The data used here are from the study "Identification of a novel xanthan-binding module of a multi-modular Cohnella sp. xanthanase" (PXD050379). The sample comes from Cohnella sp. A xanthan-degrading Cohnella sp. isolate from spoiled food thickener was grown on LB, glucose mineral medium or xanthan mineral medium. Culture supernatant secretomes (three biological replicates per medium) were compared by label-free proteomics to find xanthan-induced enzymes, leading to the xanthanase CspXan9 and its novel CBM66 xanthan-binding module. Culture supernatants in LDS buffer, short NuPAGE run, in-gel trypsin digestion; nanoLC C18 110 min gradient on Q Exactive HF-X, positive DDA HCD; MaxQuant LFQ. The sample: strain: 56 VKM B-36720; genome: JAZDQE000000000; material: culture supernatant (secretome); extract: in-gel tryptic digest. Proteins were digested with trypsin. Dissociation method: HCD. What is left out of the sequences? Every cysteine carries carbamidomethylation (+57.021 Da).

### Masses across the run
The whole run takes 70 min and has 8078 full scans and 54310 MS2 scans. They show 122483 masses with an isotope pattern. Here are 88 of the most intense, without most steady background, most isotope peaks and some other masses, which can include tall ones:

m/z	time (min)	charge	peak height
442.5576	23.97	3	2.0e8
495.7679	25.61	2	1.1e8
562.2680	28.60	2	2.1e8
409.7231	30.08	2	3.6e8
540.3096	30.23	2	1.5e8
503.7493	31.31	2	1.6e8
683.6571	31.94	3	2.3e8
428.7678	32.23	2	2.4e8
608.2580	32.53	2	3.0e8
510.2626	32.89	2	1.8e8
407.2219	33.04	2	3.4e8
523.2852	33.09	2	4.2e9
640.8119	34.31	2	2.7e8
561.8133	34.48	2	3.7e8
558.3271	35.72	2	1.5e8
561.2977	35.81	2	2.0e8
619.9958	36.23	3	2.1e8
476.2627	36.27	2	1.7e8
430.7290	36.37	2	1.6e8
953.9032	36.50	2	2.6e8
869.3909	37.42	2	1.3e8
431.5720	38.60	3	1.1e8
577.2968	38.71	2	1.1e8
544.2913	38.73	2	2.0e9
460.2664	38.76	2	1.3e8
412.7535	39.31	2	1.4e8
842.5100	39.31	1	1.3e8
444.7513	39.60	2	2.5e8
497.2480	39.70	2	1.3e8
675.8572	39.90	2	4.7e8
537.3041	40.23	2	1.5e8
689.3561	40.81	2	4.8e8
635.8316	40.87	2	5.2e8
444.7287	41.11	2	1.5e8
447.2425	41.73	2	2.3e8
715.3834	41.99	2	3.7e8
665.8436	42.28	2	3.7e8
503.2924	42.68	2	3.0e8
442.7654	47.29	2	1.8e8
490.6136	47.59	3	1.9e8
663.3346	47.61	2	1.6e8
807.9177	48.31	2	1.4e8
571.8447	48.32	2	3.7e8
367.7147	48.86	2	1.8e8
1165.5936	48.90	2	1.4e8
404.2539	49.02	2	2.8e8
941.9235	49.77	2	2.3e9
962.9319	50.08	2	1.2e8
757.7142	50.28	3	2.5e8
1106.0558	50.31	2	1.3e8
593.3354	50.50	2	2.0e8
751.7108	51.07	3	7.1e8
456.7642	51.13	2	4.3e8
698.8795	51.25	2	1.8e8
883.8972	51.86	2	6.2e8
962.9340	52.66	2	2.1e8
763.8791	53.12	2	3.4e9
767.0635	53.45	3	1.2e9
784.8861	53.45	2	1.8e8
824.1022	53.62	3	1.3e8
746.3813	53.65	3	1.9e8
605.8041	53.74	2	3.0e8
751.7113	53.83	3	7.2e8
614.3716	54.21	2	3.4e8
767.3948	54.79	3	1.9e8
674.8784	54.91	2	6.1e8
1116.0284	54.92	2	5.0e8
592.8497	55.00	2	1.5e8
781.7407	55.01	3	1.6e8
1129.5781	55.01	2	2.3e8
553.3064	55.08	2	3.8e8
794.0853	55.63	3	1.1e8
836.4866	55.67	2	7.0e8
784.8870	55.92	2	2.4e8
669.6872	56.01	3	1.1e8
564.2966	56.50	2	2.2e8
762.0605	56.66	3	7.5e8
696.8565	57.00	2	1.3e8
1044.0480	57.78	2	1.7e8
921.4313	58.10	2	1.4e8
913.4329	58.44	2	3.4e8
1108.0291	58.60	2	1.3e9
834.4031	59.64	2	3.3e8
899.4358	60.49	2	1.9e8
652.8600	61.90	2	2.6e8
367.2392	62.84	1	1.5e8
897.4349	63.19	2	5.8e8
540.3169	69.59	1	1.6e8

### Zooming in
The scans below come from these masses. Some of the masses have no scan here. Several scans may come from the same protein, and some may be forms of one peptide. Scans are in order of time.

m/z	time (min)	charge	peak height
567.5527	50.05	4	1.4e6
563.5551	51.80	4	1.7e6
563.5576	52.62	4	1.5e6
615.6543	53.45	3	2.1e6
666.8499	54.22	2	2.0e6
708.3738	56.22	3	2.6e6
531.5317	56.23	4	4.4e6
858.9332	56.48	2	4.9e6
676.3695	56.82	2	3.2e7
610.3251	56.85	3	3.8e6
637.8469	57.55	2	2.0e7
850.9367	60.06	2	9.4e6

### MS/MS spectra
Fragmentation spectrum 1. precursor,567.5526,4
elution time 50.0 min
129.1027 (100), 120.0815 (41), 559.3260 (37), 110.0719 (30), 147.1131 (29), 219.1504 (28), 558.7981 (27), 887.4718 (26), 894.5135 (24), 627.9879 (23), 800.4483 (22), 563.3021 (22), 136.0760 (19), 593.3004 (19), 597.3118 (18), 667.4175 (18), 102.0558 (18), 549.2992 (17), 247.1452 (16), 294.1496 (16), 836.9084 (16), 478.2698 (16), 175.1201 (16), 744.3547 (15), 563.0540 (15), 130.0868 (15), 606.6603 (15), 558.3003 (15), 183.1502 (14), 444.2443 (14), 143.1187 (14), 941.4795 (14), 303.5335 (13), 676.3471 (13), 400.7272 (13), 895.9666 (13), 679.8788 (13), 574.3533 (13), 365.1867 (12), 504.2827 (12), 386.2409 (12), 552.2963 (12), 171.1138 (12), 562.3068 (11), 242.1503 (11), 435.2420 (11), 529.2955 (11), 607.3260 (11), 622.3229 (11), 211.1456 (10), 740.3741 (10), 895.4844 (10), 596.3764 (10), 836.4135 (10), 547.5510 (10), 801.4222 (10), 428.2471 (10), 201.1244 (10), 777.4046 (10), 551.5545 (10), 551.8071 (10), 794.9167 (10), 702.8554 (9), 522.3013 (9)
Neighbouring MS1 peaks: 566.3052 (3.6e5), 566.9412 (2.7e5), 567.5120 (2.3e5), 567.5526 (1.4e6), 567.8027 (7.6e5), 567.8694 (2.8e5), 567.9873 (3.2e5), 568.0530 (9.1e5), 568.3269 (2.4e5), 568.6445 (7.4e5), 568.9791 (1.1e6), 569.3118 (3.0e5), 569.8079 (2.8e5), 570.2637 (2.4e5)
Candidate: KSGLPIALHLDHGSTFDIAM(+15.99)K - 99%
From: Class II fructose-1,6-bisphosphate aldolase (fba, A0ABT6TRJ3, Cohnella hashimotonis)
Peaks accounted for:
mz,ion
129.1027,y1-18
120.0815,imm. F
110.0719,imm. H
147.1131,y1
627.9879,y17(3+)
563.3021,precursor-17(4+)
593.3004,y5
597.3118,b17(3+)
667.4175,b7
294.1496,y2
836.9084,y15(2+) 13C
478.2698,y4
744.3547,y13(2+)
563.0540,precursor-18(4+)
130.0868,y1-17
941.4795,y17(2+)
365.1867,y3
386.2409,b4
242.1503,b5(2+)
529.2955,y5-64
740.3741,y6
596.3764,b6
836.4135,y15(2+)
428.2471,b12(3+)
551.5545,precursor-64(4+)
551.8071,precursor-64(4+) 13C

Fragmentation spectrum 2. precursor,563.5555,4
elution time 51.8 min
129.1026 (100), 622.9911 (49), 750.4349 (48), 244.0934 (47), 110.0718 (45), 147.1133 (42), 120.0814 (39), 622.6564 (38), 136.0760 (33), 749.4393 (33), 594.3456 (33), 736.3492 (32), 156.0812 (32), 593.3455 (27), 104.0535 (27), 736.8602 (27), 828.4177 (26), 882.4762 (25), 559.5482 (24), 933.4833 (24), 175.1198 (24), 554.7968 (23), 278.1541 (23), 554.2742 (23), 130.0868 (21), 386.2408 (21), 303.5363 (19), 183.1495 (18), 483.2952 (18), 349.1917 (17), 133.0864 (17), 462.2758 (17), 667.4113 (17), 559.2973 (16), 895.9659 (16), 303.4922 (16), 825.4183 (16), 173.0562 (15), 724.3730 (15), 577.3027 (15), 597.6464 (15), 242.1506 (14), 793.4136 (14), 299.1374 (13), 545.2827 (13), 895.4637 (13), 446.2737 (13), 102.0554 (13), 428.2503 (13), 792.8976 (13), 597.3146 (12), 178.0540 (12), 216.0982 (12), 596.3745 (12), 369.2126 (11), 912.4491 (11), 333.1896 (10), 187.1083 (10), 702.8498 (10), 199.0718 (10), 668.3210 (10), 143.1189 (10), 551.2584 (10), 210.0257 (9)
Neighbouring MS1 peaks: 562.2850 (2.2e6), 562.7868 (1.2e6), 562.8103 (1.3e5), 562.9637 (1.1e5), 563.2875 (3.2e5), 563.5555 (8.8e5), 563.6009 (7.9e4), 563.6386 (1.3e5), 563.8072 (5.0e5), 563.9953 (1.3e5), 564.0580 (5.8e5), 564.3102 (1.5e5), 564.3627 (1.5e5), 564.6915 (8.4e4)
Relative to scan 1, this peptide measures about 15.99 Da lighter. Shared peaks include scan 1's b4, b5(2+), b6, b7, b12(3+), b17(3+) and y1. Moved by the same mass: scan 1's y2 to 278.1541, y3 to 349.1917, y4 to 462.2758, y5 to 577.3027, y6 to 724.3730.
Candidate: KSGLPIALHLDHGSTFDIAMK - 99%
From: Class II fructose-1,6-bisphosphate aldolase (fba, A0ABT6TRJ3, Cohnella hashimotonis)
Peaks accounted for:
mz,ion
129.1026,y1-18
622.9911,y17(3+) 13C
110.0718,imm. H
147.1133,y1
120.0814,imm. F
622.6564,y17(3+)
736.3492,y13(2+)
104.0535,imm. M
828.4177,y15(2+)
559.5482,precursor-17(4+) 13C
933.4833,y17(2+)
278.1541,y2
130.0868,y1-17
386.2408,b4
483.2952,b5
349.1917,y3
462.2758,y4
667.4113,b7
559.2973,precursor-17(4+)
895.9659,b17(2+) 13C
825.4183,y7
724.3730,y6
577.3027,y5
597.6464,b17(3+) 13C
242.1506,b5(2+)
895.4637,b17(2+)
428.2503,b12(3+)
792.8976,y14(2+)
597.3146,b17(3+)
596.3745,b6
369.2126,b4-17
912.4491,y8

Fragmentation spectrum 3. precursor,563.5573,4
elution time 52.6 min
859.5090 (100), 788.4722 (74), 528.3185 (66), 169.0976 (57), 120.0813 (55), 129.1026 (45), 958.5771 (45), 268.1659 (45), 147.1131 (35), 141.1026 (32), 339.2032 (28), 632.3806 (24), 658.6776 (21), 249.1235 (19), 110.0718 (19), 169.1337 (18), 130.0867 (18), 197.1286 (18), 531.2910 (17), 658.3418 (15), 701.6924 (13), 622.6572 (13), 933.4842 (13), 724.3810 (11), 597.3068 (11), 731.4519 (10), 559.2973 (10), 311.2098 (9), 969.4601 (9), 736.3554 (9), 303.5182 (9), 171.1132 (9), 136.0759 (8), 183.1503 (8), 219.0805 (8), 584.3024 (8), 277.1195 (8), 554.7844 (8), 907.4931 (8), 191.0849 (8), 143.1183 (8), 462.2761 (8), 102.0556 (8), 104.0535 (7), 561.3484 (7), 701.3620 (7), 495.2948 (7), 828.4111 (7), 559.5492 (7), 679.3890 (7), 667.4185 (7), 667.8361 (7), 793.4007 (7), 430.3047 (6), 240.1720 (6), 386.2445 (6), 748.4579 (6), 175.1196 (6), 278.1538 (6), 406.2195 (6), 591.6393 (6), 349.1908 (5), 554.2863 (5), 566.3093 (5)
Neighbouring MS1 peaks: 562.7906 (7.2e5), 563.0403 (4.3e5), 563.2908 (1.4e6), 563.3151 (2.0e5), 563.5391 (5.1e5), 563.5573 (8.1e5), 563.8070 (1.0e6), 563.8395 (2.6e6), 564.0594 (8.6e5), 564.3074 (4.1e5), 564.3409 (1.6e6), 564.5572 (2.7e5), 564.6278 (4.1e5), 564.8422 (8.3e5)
The same precursor as scan 2. Recurring here: that scan's y2, y3, y4, y6, y13(2+), y15(2+), y17(2+) and y17(3+).
Candidate: KSGLPIALHLDHGSTFDIAMK - 99%
From: Class II fructose-1,6-bisphosphate aldolase (fba, A0ABT6TRJ3, Cohnella hashimotonis)
Peaks accounted for:
mz,ion
120.0813,imm. F
129.1026,y1-18
147.1131,y1
658.6776,b19(3+)
110.0718,imm. H
130.0867,y1-17
622.6572,y17(3+)
933.4842,y17(2+)
724.3810,y6
597.3068,b17(3+)
559.2973,precursor-17(4+)
969.4601,y9
736.3554,y13(2+)
462.2761,y4
104.0535,imm. M
828.4111,y15(2+)
559.5492,precursor-17(4+) 13C
667.4185,b7
667.8361,y12(2+)
386.2445,b4
278.1538,y2
349.1908,y3
Probable co-eluting peptide: APVAGVAMGLIK [z=2] - b2 169.0976, b3 268.1659, b4 339.2032, y4 430.3047, b6 495.2948, y6 632.3806, y7 731.4519, y8 788.4722, y9 859.5090, y10 958.5771

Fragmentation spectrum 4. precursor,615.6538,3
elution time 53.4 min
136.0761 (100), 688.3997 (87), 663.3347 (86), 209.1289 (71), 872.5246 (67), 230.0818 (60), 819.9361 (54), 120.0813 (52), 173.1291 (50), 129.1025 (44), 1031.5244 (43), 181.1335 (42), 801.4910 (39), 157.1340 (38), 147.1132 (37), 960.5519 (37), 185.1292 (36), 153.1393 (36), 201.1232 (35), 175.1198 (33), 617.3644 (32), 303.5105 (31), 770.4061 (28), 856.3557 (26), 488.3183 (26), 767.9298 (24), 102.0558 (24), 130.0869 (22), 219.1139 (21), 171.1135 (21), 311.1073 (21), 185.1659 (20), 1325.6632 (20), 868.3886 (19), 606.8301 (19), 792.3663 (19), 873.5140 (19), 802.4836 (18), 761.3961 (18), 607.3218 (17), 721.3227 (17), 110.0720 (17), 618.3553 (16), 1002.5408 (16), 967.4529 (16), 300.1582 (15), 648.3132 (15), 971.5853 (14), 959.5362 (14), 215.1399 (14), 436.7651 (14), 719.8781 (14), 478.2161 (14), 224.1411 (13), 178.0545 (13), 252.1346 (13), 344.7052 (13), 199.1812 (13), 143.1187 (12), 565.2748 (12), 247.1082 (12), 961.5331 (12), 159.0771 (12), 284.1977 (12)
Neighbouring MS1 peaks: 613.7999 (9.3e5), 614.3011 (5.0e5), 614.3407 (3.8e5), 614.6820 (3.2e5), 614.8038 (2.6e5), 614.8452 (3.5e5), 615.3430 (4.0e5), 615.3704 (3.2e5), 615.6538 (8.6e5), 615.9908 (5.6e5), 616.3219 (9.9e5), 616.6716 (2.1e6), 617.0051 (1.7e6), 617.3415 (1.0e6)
Candidate: YM(+15.99)GIEYTVAIAEAAAKK - 99%
From: Class II fructose-1,6-bisphosphate aldolase (fba, A0ABT6TRJ3, Cohnella hashimotonis)
Peaks accounted for:
mz,ion
136.0761,imm. Y
688.3997,y7
872.5246,y9
129.1025,y1-18
801.4910,y8
147.1132,y1
617.3644,y6
856.3557,b7-18
488.3183,y5
767.9298,y15(2+)
102.0558,imm. E
130.0869,y1-17
311.1073,b2
618.3553,y12(2+)
300.1582,int. GIE
971.5853,y10
436.7651,y9(2+)
344.7052,y7(2+)
247.1082,b2-64
284.1977,int. VAI

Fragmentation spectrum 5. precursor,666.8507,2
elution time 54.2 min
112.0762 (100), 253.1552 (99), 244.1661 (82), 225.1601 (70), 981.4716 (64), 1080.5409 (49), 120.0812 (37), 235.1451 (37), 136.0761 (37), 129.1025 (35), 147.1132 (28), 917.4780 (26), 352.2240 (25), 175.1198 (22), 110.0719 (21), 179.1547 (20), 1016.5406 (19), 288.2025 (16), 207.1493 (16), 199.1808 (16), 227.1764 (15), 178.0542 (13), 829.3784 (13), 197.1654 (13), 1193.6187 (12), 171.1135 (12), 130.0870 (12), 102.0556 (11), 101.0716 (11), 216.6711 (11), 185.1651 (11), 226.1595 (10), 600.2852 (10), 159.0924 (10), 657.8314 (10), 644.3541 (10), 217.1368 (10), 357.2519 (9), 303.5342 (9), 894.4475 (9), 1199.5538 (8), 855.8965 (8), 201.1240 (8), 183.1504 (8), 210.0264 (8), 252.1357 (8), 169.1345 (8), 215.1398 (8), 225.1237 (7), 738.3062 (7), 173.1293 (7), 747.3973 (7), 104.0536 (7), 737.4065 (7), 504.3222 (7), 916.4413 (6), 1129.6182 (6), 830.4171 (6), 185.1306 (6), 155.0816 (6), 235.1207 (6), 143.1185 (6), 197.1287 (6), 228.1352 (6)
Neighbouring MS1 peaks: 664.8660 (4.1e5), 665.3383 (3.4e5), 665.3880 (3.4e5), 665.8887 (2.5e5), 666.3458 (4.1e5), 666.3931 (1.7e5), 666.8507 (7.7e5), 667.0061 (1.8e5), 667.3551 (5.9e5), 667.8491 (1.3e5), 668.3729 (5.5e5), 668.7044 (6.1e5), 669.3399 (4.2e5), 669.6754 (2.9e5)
Candidate: (+42.01)-PLVSM(+15.99)NEFLPK - 99%
From: Class II fructose-1,6-bisphosphate aldolase (fba, A0ABT6TRJ3, Cohnella hashimotonis)
Peaks accounted for:
mz,ion
112.0762,a1
253.1552,b2
244.1661,y2
225.1601,a2
981.4716,y8
1080.5409,y9
120.0812,imm. F
235.1451,b2-18
129.1025,y1-18
147.1132,y1
917.4780,y8-64
352.2240,b3
1016.5406,y9-64
829.3784,b7
1193.6187,y10
130.0870,y1-17
102.0556,imm. E
357.2519,y3
894.4475,y7
104.0536,imm. M
504.3222,y4

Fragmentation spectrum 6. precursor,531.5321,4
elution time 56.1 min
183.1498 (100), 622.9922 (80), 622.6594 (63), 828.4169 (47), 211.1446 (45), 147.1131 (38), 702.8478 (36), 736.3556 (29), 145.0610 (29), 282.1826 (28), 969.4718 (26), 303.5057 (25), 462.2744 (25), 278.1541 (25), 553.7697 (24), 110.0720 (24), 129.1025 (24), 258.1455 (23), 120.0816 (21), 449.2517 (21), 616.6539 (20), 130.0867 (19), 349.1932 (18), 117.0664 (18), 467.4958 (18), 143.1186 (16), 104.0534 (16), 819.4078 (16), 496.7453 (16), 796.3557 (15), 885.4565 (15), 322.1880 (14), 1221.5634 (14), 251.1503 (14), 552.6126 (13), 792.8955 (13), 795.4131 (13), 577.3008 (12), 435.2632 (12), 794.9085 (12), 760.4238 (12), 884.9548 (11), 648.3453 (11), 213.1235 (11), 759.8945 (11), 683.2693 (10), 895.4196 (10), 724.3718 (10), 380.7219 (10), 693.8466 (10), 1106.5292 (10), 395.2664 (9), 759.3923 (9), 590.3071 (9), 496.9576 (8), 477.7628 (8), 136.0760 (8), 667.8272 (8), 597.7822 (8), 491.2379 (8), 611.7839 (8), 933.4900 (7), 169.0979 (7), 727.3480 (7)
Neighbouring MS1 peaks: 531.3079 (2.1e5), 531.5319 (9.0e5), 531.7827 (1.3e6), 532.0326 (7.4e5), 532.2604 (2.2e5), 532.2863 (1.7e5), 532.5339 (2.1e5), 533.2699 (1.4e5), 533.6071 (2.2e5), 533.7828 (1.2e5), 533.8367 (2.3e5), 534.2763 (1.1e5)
Compared with scan 2, this peptide measures about 128.09 Da lighter. Recurring here: scan 2's y4, y5, y6, y13(2+), y14(2+), y15(2+), y17(2+) and y17(3+). Moved by the same mass: that scan's b4 to 258.1455 (b3 here).
Candidate: SGLPIALHLDHGSTFDIAMK - 99%
From: Class II fructose-1,6-bisphosphate aldolase (fba, A0ABT6TRJ3, Cohnella hashimotonis)
Peaks accounted for:
mz,ion
183.1498,int. LP-28
622.9922,y17(3+) 13C
622.6594,y17(3+)
828.4169,y15(2+)
211.1446,int. LP
147.1131,y1
736.3556,y13(2+)
145.0610,b2
282.1826,int. PIA
969.4718,y9
462.2744,y4
278.1541,y2
553.7697,y10(2+)
110.0720,imm. H
129.1025,y1-18
258.1455,b3
120.0816,imm. F
130.0867,y1-17
349.1932,y3
117.0664,a2
104.0534,imm. M
819.4078,y15-18(2+)
885.4565,y16(2+) 13C
322.1880,int. ALH
1221.5634,y11
251.1503,int. LH
552.6126,y15(3+)
792.8955,y14(2+)
577.3008,y5
884.9548,y16(2+)
895.4196,y8-17
724.3718,y6
1106.5292,y10
395.2664,int. LPIA
590.3071,y16(3+)
667.8272,y12(2+)
491.2379,y13(3+)
933.4900,y17(2+)
727.3480,y13-18(2+)

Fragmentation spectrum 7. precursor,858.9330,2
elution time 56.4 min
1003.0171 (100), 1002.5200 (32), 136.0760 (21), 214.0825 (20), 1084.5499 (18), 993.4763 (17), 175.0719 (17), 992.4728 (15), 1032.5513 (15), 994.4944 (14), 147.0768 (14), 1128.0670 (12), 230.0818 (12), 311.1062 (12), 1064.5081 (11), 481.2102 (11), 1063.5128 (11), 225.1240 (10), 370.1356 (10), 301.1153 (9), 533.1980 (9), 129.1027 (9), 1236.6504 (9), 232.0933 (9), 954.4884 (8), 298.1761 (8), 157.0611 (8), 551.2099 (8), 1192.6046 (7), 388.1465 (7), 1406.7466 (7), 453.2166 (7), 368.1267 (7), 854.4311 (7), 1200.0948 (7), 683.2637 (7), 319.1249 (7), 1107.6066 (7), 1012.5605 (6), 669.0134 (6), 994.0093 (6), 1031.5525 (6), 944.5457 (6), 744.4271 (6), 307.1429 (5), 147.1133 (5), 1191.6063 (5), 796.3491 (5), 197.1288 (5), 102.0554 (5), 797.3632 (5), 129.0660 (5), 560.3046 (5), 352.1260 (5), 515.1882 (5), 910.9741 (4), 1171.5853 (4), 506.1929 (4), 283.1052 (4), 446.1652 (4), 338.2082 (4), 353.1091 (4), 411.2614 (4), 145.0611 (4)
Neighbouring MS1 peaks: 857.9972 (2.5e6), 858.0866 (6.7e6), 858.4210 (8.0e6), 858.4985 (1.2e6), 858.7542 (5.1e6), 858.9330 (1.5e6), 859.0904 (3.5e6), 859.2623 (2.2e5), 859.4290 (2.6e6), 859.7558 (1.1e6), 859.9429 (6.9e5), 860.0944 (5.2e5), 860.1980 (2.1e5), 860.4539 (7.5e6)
Compared with scan 4, this peptide measures about 128.09 Da lighter. The peaks in common include scan 4's b2 and y1. Shifted by that mass: scan 4's y7 to 560.3046 (y6 here), y9 to 744.4271 (y8 here).
Candidate: YM(+15.99)GIEYTVAIAEAAAK - 90%
From: Class II fructose-1,6-bisphosphate aldolase (fba, A0ABT6TRJ3, Cohnella hashimotonis)
Peaks accounted for:
mz,ion
136.0760,imm. Y
311.1062,b2
481.2102,b4
129.1027,y1-18
1236.6504,y12
1406.7466,y14
453.2166,a4
368.1267,b3
1107.6066,y11
944.5457,y10
744.4271,y8
147.1133,y1
102.0554,imm. E
560.3046,y6

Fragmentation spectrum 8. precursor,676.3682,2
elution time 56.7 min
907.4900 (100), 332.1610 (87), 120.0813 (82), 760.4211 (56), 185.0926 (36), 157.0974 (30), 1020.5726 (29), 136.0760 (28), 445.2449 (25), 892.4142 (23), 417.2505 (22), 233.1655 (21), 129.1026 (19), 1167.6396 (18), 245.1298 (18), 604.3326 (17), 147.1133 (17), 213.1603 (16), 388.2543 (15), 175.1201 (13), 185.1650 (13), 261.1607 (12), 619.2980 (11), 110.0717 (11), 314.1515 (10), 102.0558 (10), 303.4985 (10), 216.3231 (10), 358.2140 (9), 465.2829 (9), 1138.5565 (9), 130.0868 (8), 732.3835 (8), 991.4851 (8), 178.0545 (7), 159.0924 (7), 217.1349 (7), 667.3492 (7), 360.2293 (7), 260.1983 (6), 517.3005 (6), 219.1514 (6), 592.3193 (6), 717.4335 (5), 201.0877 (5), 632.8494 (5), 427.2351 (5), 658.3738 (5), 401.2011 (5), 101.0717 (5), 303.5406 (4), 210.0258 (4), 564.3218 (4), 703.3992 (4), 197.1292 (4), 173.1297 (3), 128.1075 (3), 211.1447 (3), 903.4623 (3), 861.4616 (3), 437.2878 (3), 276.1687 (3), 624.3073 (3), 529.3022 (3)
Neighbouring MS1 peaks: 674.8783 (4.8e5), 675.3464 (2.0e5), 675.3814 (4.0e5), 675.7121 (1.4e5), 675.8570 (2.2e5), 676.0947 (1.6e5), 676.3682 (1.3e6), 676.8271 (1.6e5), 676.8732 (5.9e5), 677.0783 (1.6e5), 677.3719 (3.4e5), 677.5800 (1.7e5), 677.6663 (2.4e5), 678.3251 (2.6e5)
Candidate: SPFIFGVSEGALK - 99%
From: Class II fructose-1,6-bisphosphate aldolase (fba, A0ABT6TRJ3, Cohnella hashimotonis)
Peaks accounted for:
mz,ion
907.4900,y9
332.1610,b3
120.0813,imm. F
760.4211,y8
185.0926,b2
157.0974,a2
1020.5726,y10
445.2449,b4
417.2505,a4
233.1655,int. FI-28
129.1026,y1-18
1167.6396,y11
245.1298,int. PF
604.3326,y6
147.1133,y1
388.2543,y4
261.1607,int. FI
314.1515,b3-18
102.0558,imm. E
358.2140,int. PFI
130.0868,y1-17
217.1349,int. PF-28
260.1983,y2
517.3005,y5
592.3193,b5
632.8494,y12(2+)
427.2351,b4-18
564.3218,a5
703.3992,y7

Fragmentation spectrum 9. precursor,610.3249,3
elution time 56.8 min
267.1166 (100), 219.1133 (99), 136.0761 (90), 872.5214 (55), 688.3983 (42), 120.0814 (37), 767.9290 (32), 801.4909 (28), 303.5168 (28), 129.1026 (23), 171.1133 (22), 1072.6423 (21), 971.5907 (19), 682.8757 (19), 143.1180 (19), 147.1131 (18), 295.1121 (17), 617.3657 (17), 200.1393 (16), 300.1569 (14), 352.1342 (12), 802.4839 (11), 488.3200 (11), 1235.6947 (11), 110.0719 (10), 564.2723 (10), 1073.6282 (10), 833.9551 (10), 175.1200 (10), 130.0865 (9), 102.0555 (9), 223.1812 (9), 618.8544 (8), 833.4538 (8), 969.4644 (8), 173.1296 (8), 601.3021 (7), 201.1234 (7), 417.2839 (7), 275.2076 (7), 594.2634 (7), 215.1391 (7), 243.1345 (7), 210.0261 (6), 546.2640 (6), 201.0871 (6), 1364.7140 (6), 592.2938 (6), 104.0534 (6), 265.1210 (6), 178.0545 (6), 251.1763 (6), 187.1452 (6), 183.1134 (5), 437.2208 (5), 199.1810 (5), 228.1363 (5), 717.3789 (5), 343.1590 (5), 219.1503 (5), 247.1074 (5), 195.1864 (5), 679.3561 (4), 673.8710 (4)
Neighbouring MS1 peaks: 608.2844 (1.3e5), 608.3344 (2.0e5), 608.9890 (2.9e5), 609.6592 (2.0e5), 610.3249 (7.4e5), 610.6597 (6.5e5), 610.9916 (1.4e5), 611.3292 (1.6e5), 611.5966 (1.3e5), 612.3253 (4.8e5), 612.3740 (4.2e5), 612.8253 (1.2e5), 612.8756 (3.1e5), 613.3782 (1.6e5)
Relative to scan 4, this peptide measures about 15.99 Da lighter. Shared peaks include scan 4's y1, y5, y6, y7, y8, y9, y10 and y15(2+). Shifted by that mass: that scan's b2 to 295.1121.
Candidate: YMGIEYTVAIAEAAAKK - 99%
From: Class II fructose-1,6-bisphosphate aldolase (fba, A0ABT6TRJ3, Cohnella hashimotonis)
Peaks accounted for:
mz,ion
267.1166,a2
136.0761,imm. Y
872.5214,y9
688.3983,y7
767.9290,y15(2+)
801.4909,y8
129.1026,y1-18
171.1133,int. GI
1072.6423,y11
971.5907,y10
682.8757,y13(2+)
143.1180,int. GI-28
147.1131,y1
295.1121,b2
617.3657,y6
200.1393,int. AK
300.1569,int. GIE
352.1342,b3
488.3200,y5
1235.6947,y12
833.9551,y16(2+) 13C
130.0865,y1-17
102.0555,imm. E
833.4538,y16(2+)
173.1296,int. TV-28
201.1234,int. TV
417.2839,y4
275.2076,y2
594.2634,b5
215.1391,int. IE-28
243.1345,int. IE
201.0871,int. AE
104.0534,imm. M
265.1210,int. YT
183.1134,int. TV-18
343.1590,int. AEAA
247.1074,int. YT-18
673.8710,y13-18(2+)

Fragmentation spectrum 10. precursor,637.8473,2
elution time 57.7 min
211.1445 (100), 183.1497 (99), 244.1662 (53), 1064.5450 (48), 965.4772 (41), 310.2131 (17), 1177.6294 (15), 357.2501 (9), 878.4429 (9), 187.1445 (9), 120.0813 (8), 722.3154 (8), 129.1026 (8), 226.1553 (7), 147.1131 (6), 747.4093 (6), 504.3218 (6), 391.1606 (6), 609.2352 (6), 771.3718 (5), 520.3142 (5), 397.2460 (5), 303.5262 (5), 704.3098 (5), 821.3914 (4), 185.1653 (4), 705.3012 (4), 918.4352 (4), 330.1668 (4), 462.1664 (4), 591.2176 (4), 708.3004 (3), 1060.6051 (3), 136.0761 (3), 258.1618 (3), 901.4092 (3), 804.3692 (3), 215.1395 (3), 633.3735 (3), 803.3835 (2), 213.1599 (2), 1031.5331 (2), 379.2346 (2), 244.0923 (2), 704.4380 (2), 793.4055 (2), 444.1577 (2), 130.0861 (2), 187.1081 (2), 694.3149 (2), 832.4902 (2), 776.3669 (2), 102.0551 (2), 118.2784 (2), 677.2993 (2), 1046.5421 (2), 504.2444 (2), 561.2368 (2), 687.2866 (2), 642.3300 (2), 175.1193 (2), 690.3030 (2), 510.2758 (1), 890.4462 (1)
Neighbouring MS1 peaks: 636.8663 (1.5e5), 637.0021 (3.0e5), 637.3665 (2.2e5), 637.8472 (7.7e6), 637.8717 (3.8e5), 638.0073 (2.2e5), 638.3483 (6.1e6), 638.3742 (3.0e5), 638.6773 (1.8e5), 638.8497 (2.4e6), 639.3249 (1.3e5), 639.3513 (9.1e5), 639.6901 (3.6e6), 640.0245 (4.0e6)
Against scan 5, the neutral mass is about 58.01 Da lighter. The peaks in common include scan 5's y1, y2, y3 and y4. Moved by the same mass: scan 5's b7 to 771.3718.
Candidate: PLVSMNEFLPK - 99%
From: Class II fructose-1,6-bisphosphate aldolase (fba, A0ABT6TRJ3, Cohnella hashimotonis)
Peaks accounted for:
mz,ion
211.1445,b2
183.1497,a2
244.1662,y2
1064.5450,y9
965.4772,y8
310.2131,b3
1177.6294,y10
357.2501,y3
878.4429,y7
120.0813,imm. F
129.1026,y1-18
226.1553,y2-18
147.1131,y1
747.4093,y6
504.3218,y4
391.1606,int. NEF
771.3718,b7
397.2460,b4
185.1653,int. LV-28
918.4352,b8
462.1664,int. SMNE
901.4092,b8-17
213.1599,int. LV
1031.5331,b9
379.2346,b4-18
244.0923,int. NE
130.0861,y1-17
187.1081,int. VS
102.0551,imm. E
1046.5421,y9-18
504.2444,int. NEFL
642.3300,b6
510.2758,b5-18
890.4462,a8

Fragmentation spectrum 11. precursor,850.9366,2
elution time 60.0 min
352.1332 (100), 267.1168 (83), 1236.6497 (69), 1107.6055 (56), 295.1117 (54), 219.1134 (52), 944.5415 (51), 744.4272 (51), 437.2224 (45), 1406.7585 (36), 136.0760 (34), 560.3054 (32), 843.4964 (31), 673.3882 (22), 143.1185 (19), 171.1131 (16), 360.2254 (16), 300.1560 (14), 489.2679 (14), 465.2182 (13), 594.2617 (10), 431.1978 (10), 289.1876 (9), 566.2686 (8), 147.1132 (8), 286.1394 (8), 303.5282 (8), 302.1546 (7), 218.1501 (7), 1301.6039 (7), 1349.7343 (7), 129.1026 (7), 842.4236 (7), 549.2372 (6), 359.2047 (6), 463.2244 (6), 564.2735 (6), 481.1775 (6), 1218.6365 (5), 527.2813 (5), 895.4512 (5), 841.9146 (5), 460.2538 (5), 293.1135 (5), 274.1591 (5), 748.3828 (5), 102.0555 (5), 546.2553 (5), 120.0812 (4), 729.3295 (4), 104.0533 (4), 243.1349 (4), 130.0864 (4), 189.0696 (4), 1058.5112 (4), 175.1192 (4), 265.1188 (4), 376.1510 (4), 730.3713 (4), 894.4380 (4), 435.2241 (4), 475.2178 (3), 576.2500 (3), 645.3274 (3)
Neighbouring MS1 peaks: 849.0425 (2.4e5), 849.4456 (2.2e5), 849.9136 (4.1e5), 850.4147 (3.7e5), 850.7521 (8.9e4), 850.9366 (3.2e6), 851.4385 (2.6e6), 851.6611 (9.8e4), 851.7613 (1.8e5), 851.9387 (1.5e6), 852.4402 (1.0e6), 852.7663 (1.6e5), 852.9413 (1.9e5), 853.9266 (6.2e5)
Against scan 7, this peptide measures about 15.99 Da lighter. Recurring here: scan 7's y1, y6, y8, y10, y11, y12 and y14. Moved by the same mass: that scan's b2 to 295.1117, b3 to 352.1332, b4 to 465.2182.
Candidate: YMGIEYTVAIAEAAAK - 99%
From: Class II fructose-1,6-bisphosphate aldolase (fba, A0ABT6TRJ3, Cohnella hashimotonis)
Peaks accounted for:
mz,ion
352.1332,b3
267.1168,a2
1236.6497,y12
1107.6055,y11
295.1117,b2
944.5415,y10
744.4272,y8
437.2224,a4
1406.7585,y14
136.0760,imm. Y
560.3054,y6
843.4964,y9
673.3882,y7
143.1185,int. GI-28
171.1131,int. GI
360.2254,y4
300.1560,int. GIE
489.2679,y5
465.2182,b4
594.2617,b5
431.1978,int. MGIE
289.1876,y3
566.2686,a5
147.1132,y1
302.1546,int. MGI
218.1501,y2
1349.7343,y13
129.1026,y1-18
842.4236,precursor-17(2+)
1218.6365,y12-18
293.1135,int. EY
102.0555,imm. E
104.0533,imm. M
243.1349,int. IE
130.0864,y1-17
189.0696,int. MG
265.1188,int. YT
435.2241,int. YTVA
576.2500,b5-18

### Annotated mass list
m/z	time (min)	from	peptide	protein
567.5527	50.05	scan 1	KSGLPIALHLDHGSTFDIAM(+15.99)K	fba
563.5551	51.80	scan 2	KSGLPIALHLDHGSTFDIAMK	fba
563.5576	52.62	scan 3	KSGLPIALHLDHGSTFDIAMK	fba
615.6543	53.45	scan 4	YM(+15.99)GIEYTVAIAEAAAKK	fba
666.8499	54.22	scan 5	(+42.01)-PLVSM(+15.99)NEFLPK	fba
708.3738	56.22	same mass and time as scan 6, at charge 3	SGLPIALHLDHGSTFDIAMK	fba
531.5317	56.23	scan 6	SGLPIALHLDHGSTFDIAMK	fba
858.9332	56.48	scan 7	YM(+15.99)GIEYTVAIAEAAAK	fba
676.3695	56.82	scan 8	SPFIFGVSEGALK	fba
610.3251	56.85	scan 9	YMGIEYTVAIAEAAAKK	fba
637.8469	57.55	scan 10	PLVSMNEFLPK	fba
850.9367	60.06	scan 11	YMGIEYTVAIAEAAAK	fba

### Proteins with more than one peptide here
- Scans 1, 2, 3, 4, 5, 6, 7, 8, 9, 10 and 11: 6 peptides of Class II fructose-1,6-bisphosphate aldolase (fba, A0ABT6TRJ3, Cohnella hashimotonis). These scans cover residues 2-12 and 43-92 of its 284 residues.